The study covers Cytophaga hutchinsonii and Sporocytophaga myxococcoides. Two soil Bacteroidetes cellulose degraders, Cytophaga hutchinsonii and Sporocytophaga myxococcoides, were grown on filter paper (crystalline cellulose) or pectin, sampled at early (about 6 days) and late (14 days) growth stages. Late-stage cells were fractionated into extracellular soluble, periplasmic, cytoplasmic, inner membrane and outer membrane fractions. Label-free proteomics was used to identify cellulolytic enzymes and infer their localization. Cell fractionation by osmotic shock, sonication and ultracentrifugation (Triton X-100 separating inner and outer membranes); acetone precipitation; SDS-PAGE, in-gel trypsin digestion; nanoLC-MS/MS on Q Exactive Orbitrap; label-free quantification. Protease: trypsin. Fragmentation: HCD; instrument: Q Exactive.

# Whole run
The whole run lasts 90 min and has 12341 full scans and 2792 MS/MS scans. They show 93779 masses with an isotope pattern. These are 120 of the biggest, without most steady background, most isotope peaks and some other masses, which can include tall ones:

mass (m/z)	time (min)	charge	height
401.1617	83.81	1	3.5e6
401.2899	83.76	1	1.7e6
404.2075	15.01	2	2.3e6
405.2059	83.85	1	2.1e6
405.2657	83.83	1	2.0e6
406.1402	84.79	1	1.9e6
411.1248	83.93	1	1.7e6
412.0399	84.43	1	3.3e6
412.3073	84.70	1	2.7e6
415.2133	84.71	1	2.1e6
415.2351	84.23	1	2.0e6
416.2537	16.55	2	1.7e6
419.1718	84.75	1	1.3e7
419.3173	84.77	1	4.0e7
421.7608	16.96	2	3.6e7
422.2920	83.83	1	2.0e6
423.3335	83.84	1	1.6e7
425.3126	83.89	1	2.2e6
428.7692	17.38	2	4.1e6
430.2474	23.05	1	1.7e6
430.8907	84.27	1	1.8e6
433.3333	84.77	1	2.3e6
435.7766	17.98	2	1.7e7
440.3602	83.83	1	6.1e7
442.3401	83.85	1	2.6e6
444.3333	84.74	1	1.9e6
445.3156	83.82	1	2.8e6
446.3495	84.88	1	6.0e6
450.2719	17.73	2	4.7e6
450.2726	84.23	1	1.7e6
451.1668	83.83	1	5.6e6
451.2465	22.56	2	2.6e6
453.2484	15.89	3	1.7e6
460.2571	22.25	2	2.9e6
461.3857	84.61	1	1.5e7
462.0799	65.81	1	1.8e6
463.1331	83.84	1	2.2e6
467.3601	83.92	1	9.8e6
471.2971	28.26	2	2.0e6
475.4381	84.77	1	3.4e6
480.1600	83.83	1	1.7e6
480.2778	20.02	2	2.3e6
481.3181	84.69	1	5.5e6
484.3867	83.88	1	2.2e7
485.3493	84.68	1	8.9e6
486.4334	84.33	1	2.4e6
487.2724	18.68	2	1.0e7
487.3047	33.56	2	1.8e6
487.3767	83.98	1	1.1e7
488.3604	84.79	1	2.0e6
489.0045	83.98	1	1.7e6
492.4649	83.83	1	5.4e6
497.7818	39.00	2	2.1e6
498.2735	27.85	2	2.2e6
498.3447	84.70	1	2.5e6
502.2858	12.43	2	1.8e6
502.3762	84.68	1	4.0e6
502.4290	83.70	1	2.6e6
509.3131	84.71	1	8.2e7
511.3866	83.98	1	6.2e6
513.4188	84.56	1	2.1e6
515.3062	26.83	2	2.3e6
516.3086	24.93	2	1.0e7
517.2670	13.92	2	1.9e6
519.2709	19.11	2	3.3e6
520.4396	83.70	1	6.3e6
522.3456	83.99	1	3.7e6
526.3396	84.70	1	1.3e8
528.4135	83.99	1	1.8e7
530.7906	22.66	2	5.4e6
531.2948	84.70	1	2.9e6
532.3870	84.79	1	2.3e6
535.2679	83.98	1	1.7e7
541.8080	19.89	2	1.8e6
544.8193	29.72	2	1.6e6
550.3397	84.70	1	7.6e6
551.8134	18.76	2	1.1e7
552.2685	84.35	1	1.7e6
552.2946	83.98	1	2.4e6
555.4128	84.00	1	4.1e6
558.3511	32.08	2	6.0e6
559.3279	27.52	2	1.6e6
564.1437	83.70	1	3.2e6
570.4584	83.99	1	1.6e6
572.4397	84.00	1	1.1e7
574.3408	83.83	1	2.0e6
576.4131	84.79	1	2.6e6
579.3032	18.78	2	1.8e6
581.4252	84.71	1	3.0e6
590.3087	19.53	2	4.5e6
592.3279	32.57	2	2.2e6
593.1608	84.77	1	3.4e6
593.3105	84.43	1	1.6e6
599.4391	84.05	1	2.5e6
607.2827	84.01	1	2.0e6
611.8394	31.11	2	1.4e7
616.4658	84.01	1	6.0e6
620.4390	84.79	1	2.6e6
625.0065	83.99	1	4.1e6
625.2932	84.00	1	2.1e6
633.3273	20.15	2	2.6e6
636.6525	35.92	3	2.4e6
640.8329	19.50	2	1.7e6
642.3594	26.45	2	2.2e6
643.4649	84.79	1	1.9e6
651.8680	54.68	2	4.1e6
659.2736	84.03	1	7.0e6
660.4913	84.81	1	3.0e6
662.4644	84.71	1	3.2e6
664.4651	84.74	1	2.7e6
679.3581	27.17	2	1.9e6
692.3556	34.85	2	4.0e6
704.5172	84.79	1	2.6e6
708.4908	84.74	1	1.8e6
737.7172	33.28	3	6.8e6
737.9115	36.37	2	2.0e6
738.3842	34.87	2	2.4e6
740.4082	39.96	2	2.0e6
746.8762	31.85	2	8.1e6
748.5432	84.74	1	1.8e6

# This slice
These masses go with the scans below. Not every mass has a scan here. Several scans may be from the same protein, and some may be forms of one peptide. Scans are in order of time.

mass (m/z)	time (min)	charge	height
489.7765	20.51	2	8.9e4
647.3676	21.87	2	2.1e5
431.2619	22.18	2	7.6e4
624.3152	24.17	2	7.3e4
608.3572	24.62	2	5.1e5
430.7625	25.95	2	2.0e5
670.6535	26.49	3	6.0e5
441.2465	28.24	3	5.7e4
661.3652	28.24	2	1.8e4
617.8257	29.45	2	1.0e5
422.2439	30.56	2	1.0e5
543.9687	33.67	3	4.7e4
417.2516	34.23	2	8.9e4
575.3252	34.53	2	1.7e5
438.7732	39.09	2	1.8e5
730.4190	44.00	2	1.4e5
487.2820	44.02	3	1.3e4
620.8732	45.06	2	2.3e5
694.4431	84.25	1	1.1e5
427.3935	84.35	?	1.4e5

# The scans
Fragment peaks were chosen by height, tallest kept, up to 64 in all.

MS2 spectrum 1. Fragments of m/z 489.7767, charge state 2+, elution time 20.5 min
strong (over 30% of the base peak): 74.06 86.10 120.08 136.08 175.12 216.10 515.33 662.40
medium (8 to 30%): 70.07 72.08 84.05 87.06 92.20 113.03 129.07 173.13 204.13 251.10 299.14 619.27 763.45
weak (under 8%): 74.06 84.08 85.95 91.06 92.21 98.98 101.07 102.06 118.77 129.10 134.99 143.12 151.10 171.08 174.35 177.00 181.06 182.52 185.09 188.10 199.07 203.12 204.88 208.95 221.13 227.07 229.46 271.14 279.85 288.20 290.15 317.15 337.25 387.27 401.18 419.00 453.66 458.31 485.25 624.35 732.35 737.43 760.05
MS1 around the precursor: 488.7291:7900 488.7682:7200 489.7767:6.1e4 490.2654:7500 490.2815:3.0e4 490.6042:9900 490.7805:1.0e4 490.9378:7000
Ion assignments: 72.08 -> Imm-V, 74.06 -> a1, 86.10 -> Imm-L/I, 87.06 -> Imm-N, 101.07 -> int GA-CO, 120.08 -> Imm-F, 129.07 -> int GA, 175.12 -> y1, 188.10 -> a2, 199.07 -> b2-NH3, 216.10 -> b2, 288.20 -> y2, 299.14 -> b3-H2O, 317.15 -> b3, 387.27 -> y3, 458.31 -> y4, 515.33 -> y5, 662.40 -> y6, 763.45 -> y7
Match: TNTFGAVLR 99%

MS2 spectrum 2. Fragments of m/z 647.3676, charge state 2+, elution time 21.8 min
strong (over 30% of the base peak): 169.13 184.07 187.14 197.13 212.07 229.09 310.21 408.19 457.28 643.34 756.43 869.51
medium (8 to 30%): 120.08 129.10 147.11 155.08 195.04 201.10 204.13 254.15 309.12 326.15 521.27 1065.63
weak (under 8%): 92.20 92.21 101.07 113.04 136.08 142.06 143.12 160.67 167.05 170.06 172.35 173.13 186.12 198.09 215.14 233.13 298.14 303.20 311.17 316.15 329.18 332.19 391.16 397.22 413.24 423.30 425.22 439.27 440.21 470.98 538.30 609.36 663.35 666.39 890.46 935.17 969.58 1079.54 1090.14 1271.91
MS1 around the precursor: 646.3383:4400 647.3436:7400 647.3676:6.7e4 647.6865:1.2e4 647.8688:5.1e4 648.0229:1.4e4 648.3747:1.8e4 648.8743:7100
Ion assignments: 129.10 -> y1-H2O, 147.11 -> y1, 155.08 -> int PG, 169.13 -> int PV-CO, 186.12 -> y2-H2O, 197.13 -> int PV, 201.10 -> a2, 204.13 -> y2, 212.07 -> b2-NH3, 229.09 -> b2, 254.15 -> int PGV, 303.20 -> y3, 309.12 -> b3-NH3, 310.21 -> int PVL, 311.17 -> int NPV, 326.15 -> b3, 397.22 -> a4, 408.19 -> b4-NH3, 413.24 -> int LIGE, 423.30 -> int PVLI, 425.22 -> b4, 457.28 -> y5, 521.27 -> b5-NH3, 538.30 -> b5, 609.36 -> int PVLIGE, 643.34 -> y7, 756.43 -> y8, 869.51 -> y9, 1065.63 -> y11
Match: NNPVLIGEPGVGK 90% / NNPVLLGEPGVGK 5%
I/L variants: identical fragment masses.

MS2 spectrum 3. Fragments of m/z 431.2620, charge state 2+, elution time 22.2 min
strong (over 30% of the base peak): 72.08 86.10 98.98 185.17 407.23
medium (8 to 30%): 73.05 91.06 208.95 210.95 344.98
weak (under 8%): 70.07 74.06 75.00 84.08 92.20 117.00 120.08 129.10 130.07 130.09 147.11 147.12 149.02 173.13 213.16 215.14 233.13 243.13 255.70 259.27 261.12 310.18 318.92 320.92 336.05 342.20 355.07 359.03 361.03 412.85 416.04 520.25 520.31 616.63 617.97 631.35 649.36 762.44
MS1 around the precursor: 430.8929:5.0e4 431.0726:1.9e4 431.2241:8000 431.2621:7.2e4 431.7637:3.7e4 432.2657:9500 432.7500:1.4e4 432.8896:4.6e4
Ion assignments: 70.07 -> Imm-P, 72.08 -> Imm-V, 84.08 -> Imm-K-NH3, 86.10 -> Imm-L/I, 129.10 -> y1-H2O, 130.09 -> y1-NH3, 147.11 -> y1, 185.17 -> a2, 213.16 -> b2, 215.14 -> int IE-CO, 233.13 -> int YP-CO, 243.13 -> int IE, 261.12 -> int YP, 342.20 -> b3, 407.23 -> y3, 520.31 -> y4, 631.35 -> y5-H2O, 649.36 -> y5, 762.44 -> y6
Match: VIELYPK 95%

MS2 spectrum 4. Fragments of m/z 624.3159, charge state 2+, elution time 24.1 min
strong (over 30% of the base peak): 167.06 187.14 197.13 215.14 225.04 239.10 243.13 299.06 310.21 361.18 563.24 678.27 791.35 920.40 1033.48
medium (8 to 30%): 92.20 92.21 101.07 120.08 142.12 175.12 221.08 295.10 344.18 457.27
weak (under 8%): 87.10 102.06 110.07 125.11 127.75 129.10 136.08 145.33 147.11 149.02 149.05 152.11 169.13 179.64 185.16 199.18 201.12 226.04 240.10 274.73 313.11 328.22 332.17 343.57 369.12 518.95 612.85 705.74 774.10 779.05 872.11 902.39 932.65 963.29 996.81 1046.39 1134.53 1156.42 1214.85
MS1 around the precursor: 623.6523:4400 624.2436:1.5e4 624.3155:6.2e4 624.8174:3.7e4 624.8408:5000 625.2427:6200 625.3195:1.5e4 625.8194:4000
Ion assignments: 102.06 -> Imm-E, 175.12 -> y1, 187.14 -> a2, 197.13 -> b2-H2O, 215.14 -> b2, 243.13 -> int LE, 310.21 -> b3-H2O, 328.22 -> b3, 344.18 -> int TLE, 361.18 -> y3, 457.27 -> b4, 563.24 -> y5, 678.27 -> y6, 791.35 -> y7, 902.39 -> y8-H2O, 920.40 -> y8, 1033.48 -> y9, 1134.53 -> y10
Match: ITLELN(+0.98)SDGER 99%

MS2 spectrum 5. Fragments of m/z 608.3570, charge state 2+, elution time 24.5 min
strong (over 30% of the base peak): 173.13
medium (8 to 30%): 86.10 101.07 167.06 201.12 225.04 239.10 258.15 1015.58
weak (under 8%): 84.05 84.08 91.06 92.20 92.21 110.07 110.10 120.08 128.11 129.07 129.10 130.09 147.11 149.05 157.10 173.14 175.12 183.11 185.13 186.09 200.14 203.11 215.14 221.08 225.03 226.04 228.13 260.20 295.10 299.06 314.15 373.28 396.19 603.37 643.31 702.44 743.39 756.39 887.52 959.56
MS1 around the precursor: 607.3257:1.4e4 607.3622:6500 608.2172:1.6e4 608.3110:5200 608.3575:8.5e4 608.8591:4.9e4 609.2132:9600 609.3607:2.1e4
Ion assignments: 84.05 -> Imm-E-H2O, 84.08 -> Imm-K-NH3, 86.10 -> Imm-L/I, 101.07 -> Imm-Q, 129.07 -> int GA, 129.10 -> y1-H2O, 130.09 -> y1-NH3, 147.11 -> y1, 157.10 -> int VG, 173.13 -> a2, 183.11 -> b2-H2O, 186.09 -> int GQ, 200.14 -> int QV-CO, 201.12 -> b2, 228.13 -> int QV, 258.15 -> b3, 260.20 -> y2, 314.15 -> int GAGQ, 373.28 -> y3, 603.37 -> y5, 702.44 -> y6, 887.52 -> y8, 1015.58 -> y10
Match: TVGAGQVTEILK 99%

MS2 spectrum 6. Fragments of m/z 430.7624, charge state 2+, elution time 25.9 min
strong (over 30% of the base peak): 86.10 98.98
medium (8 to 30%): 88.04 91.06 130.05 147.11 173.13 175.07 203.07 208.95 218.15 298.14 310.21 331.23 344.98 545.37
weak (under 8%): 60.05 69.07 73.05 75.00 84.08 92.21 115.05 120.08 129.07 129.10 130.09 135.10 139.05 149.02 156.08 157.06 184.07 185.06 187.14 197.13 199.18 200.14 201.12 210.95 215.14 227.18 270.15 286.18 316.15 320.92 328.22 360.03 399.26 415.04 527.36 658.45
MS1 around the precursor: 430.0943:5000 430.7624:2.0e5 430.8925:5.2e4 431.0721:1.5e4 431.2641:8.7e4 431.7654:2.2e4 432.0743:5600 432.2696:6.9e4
Ion assignments: 60.05 -> Imm-S, 84.08 -> Imm-K-NH3, 86.10 -> Imm-L/I, 88.04 -> a1, 129.10 -> y1-H2O, 130.09 -> y1-NH3, 147.11 -> y1, 175.07 -> a2, 185.06 -> b2-H2O, 187.14 -> int LT-CO, 197.13 -> int LT-H2O, 199.18 -> int IL-CO, 200.14 -> y2-H2O, 201.12 -> y2-NH3, 203.07 -> b2, 215.14 -> int LT, 218.15 -> y2, 227.18 -> int IL, 286.18 -> int TLA, 298.14 -> b3-H2O, 310.21 -> int ILT-H2O, 316.15 -> b3, 328.22 -> int ILT, 331.23 -> y3, 399.26 -> int LTLA, 527.36 -> y5-H2O, 545.37 -> y5, 658.45 -> y6
Match: DSILTLAK 95%

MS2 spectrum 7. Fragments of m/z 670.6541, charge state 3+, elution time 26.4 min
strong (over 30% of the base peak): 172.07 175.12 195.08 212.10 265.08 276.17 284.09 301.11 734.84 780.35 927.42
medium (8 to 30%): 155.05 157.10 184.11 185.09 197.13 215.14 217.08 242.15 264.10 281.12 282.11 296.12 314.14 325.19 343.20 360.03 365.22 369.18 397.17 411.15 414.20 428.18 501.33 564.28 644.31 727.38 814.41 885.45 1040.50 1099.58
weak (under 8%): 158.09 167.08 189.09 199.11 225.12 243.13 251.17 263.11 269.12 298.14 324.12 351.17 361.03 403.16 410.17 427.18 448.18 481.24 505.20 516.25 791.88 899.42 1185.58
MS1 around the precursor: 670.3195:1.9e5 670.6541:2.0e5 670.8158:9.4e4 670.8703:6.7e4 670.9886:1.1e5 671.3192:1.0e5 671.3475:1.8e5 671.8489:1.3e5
Ion assignments: 158.09 -> y1-NH3, 175.12 -> y1, 184.11 -> a2, 195.08 -> b2-NH3, 212.10 -> b2, 281.12 -> b3-H2O, 282.11 -> b3-NH3, 296.12 -> int PSE-H2O, 314.14 -> int PSE, 410.17 -> b4-H2O, 411.15 -> b4-NH3, 428.18 -> b4, 564.28 -> y8++, 727.38 -> y5, 734.84 -> y11++, 899.42 -> y14++
Match: NPSEIPEDERDYFLER with an M+1 precursor 90%

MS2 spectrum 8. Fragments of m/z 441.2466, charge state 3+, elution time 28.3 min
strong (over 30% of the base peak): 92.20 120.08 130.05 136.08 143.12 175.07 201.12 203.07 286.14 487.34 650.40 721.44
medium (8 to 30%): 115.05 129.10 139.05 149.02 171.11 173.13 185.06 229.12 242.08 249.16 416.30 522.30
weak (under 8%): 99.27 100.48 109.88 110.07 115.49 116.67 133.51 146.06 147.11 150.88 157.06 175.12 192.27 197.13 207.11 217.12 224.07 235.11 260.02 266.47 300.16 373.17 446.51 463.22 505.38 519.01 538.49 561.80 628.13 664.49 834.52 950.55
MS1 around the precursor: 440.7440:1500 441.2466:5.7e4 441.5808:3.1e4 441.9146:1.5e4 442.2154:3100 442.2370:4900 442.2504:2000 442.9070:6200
Ion assignments: 129.10 -> y1-H2O, 136.08 -> Imm-Y, 147.11 -> y1, 175.07 -> a2, 185.06 -> b2-H2O, 203.07 -> b2, 242.08 -> b3-H2O, 286.14 -> int GLD, 300.16 -> int DIA, 373.17 -> b4, 416.30 -> y3, 463.22 -> int DIAY, 487.34 -> y4, 650.40 -> y5, 721.44 -> y6, 834.52 -> y7
Match: DSGLDIAYALRK 99%

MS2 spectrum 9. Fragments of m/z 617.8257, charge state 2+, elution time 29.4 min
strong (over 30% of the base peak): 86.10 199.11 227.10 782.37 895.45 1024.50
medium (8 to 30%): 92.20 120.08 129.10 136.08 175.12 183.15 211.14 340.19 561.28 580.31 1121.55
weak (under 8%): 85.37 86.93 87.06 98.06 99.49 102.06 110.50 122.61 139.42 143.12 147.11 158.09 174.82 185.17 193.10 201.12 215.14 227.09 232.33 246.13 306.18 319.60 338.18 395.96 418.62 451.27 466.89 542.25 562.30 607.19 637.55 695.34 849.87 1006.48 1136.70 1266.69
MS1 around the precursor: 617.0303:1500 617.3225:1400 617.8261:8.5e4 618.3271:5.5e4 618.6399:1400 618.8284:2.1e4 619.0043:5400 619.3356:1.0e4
Ion assignments: 86.10 -> Imm-L/I, 102.06 -> Imm-E, 136.08 -> Imm-Y, 158.09 -> y1-NH3, 175.12 -> y1, 183.15 -> a2, 199.11 -> int PE-CO, 201.12 -> int IS, 211.14 -> b2, 227.10 -> int PE, 338.18 -> y2, 340.19 -> b3, 451.27 -> y3, 542.25 -> int PEISD, 561.28 -> y9++, 562.30 -> y4-H2O, 580.31 -> y4, 695.34 -> y5, 782.37 -> y6, 895.45 -> y7, 1006.48 -> y8-H2O, 1024.50 -> y8, 1121.55 -> y9
Match: IPEISDELYR 99%

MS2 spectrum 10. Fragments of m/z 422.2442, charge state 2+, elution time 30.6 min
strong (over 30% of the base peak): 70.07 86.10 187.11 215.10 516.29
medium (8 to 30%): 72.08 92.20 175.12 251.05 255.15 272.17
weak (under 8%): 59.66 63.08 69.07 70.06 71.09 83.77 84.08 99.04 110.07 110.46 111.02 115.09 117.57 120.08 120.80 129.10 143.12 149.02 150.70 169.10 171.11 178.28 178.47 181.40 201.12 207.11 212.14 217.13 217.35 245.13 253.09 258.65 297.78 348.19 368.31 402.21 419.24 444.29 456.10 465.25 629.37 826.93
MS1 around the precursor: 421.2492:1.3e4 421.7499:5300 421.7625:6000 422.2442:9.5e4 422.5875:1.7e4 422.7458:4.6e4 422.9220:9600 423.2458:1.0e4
Ion assignments: 70.07 -> Imm-P, 72.08 -> Imm-V, 86.10 -> Imm-L/I, 120.08 -> Imm-F, 175.12 -> y1, 187.11 -> a2, 215.10 -> b2, 217.13 -> int PF-CO, 245.13 -> int PF, 255.15 -> y2-NH3, 258.65 -> y4++, 272.17 -> y2, 402.21 -> y3-NH3, 419.24 -> y3, 516.29 -> y4, 629.37 -> y5
Match: DVIPFPR 90%

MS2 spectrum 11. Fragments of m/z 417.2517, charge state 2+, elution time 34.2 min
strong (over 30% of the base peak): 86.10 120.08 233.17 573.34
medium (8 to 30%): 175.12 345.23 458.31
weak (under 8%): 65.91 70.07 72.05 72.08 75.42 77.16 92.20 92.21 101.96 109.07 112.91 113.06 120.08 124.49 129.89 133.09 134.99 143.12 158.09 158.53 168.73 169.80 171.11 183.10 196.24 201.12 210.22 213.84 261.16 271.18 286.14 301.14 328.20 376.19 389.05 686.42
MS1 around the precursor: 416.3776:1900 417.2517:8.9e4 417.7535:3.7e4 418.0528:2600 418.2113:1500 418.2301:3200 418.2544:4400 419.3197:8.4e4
Ion assignments: 86.10 -> Imm-L/I, 120.08 -> Imm-F, 143.12 -> int LG-CO, 158.09 -> y1-NH3, 171.11 -> int LG, 175.12 -> y1, 233.17 -> a2, 261.16 -> b2, 271.18 -> y2-NH3, 286.14 -> int DLG, 328.20 -> y3-NH3, 345.23 -> y3, 376.19 -> b3, 458.31 -> y4, 573.34 -> y5, 686.42 -> y6
Match: FLDLGLR 95%

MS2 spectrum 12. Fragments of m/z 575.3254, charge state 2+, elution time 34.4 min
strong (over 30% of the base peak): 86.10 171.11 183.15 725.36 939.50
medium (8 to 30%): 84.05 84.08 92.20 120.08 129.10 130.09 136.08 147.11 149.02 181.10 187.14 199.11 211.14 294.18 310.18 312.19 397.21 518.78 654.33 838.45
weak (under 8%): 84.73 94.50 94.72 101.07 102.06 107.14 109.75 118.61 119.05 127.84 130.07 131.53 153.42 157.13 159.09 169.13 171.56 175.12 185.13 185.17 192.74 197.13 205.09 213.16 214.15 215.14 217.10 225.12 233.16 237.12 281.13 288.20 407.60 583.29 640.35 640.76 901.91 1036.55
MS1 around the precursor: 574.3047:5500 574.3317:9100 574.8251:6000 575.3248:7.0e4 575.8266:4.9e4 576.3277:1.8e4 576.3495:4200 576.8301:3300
Ion assignments: 84.08 -> Imm-K-NH3, 86.10 -> Imm-L/I, 129.10 -> y1-H2O, 130.09 -> y1-NH3, 136.08 -> Imm-Y, 147.11 -> y1, 157.13 -> int IA-CO, 159.09 -> Imm-W, 171.11 -> int PT-CO, 181.10 -> int PT-H2O, 183.15 -> a2, 185.13 -> int IA, 187.14 -> int TI-CO, 197.13 -> int TI-H2O, 199.11 -> int PT, 211.14 -> b2, 215.14 -> int TI, 294.18 -> b3-H2O, 310.18 -> y2, 312.19 -> b3, 397.21 -> y3, 518.78 -> y9++, 583.29 -> y4, 640.35 -> int PTIAAW, 654.33 -> y5, 725.36 -> y6, 838.45 -> y7, 939.50 -> y8, 1036.55 -> y9
Match: LPTIAAWSYK 99%

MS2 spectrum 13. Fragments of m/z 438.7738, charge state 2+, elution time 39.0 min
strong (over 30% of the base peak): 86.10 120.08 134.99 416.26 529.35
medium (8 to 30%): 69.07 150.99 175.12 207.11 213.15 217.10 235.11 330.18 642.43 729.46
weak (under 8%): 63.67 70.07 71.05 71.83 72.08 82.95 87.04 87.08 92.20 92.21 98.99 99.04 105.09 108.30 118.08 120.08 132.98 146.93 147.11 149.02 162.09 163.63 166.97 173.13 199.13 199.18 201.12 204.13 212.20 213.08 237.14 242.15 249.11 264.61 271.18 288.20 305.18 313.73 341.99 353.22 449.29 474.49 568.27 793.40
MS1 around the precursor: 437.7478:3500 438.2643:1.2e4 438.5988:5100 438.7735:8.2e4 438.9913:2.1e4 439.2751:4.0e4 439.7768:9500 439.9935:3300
Ion assignments: 86.10 -> Imm-L/I, 120.08 -> Imm-F, 173.13 -> int SL-CO, 175.12 -> y1, 201.12 -> int SL, 207.11 -> a2, 217.10 -> b2-H2O, 235.11 -> b2, 242.15 -> int LGA, 271.18 -> y2-NH3, 288.20 -> y2, 330.18 -> b3-H2O, 416.26 -> y4, 529.35 -> y5, 642.43 -> y6, 729.46 -> y7
Match: FSLLGALR 99%

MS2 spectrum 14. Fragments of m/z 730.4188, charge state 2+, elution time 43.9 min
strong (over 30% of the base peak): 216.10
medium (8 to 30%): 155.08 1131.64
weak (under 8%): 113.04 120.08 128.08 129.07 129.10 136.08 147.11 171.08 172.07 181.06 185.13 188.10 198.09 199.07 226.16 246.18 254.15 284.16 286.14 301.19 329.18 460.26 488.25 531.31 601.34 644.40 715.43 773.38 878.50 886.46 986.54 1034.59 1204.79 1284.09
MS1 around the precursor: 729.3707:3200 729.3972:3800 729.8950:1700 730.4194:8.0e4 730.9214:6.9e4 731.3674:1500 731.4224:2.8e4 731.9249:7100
Ion assignments: 129.10 -> y1-H2O, 136.08 -> Imm-Y, 147.11 -> y1, 155.08 -> int PG, 185.13 -> int AI, 188.10 -> a2, 198.09 -> b2-H2O, 199.07 -> b2-NH3, 216.10 -> b2, 246.18 -> y2, 254.15 -> int PGV, 286.14 -> int IGD, 301.19 -> a3, 329.18 -> b3, 488.25 -> int PGVYA, 531.31 -> y5, 601.34 -> int PGVYAI, 644.40 -> y6, 715.43 -> y7, 878.50 -> y8, 986.54 -> b10, 1034.59 -> y10, 1131.64 -> y11
Match: TNIPGVYAIGDIVK 99%

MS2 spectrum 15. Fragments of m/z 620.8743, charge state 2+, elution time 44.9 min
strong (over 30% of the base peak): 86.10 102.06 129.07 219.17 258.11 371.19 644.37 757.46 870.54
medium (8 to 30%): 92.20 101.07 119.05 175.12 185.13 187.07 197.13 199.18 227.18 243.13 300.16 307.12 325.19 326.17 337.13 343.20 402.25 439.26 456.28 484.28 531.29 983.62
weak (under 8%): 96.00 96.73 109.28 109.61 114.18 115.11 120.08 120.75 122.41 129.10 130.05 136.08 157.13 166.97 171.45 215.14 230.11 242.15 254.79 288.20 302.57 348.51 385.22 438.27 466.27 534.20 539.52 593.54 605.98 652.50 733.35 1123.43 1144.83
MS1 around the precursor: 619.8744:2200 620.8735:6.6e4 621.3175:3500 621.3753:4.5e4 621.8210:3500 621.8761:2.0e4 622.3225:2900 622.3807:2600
Ion assignments: 86.10 -> Imm-L/I, 101.07 -> a2, 102.06 -> Imm-E, 129.07 -> b2, 175.12 -> y1, 187.07 -> int GE, 199.18 -> int IL-CO, 215.14 -> int EI-CO, 227.18 -> int IL, 230.11 -> a3, 243.13 -> int EI, 258.11 -> b3, 288.20 -> y2, 300.16 -> int GEI, 343.20 -> a4, 371.19 -> b4, 385.22 -> y3-NH3, 402.25 -> y3, 456.28 -> a5, 466.27 -> b5-H2O, 484.28 -> b5, 531.29 -> y4, 644.37 -> y5, 757.46 -> y6, 870.54 -> y7, 983.62 -> y8
Match: AGEILLLENLR 99%

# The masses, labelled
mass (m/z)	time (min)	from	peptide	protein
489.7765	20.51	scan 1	TNTFGAVLR	asnS
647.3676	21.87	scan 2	NNPVLIGEPGVGK	-
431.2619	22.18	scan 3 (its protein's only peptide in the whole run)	VIELYPK	Uncharacterized protein (A0A098LM90) (rests on one peptide)
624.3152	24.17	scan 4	ITLELN(+0.98)SDGER	Peptide ABC transporter substrate-binding protein (A0A098LE51)
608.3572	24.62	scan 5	TVGAGQVTEILK	tuf
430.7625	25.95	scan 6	DSILTLAK	branched-chain-amino-acid transaminase (A0A098L9K3)
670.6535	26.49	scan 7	NPSEIPEDERDYFLER with an M+1 precursor	succinate dehydrogenase (A0A098LBB2)
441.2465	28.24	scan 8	DSGLDIAYALRK	ilvC
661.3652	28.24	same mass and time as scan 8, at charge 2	DSGLDIAYALRK	ilvC
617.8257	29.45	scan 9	IPEISDELYR	3-hydroxyacyl-CoA dehydrogenase (A0A098LEA0)
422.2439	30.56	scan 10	DVIPFPR	asnS
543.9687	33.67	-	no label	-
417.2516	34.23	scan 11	FLDLGLR	YicC family protein (A0A098LA27)
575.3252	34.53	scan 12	LPTIAAWSYK	Citrate synthase (A0A098LBD0)
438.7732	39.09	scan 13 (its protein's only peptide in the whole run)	FSLLGALR	nuoH (rests on one peptide)
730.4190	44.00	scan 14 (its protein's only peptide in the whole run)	TNIPGVYAIGDIVK	adhD (rests on one peptide)
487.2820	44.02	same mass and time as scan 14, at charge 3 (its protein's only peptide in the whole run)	TNIPGVYAIGDIVK	adhD (rests on one peptide)
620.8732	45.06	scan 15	AGEILLLENLR	pgk
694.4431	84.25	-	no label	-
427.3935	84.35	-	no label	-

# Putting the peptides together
- Scans 1 and 10: 2 peptides of Asparagine--tRNA ligase (asnS, A0A098LAB2). These scans cover residues 127-135 and 449-455 of its 462 residues.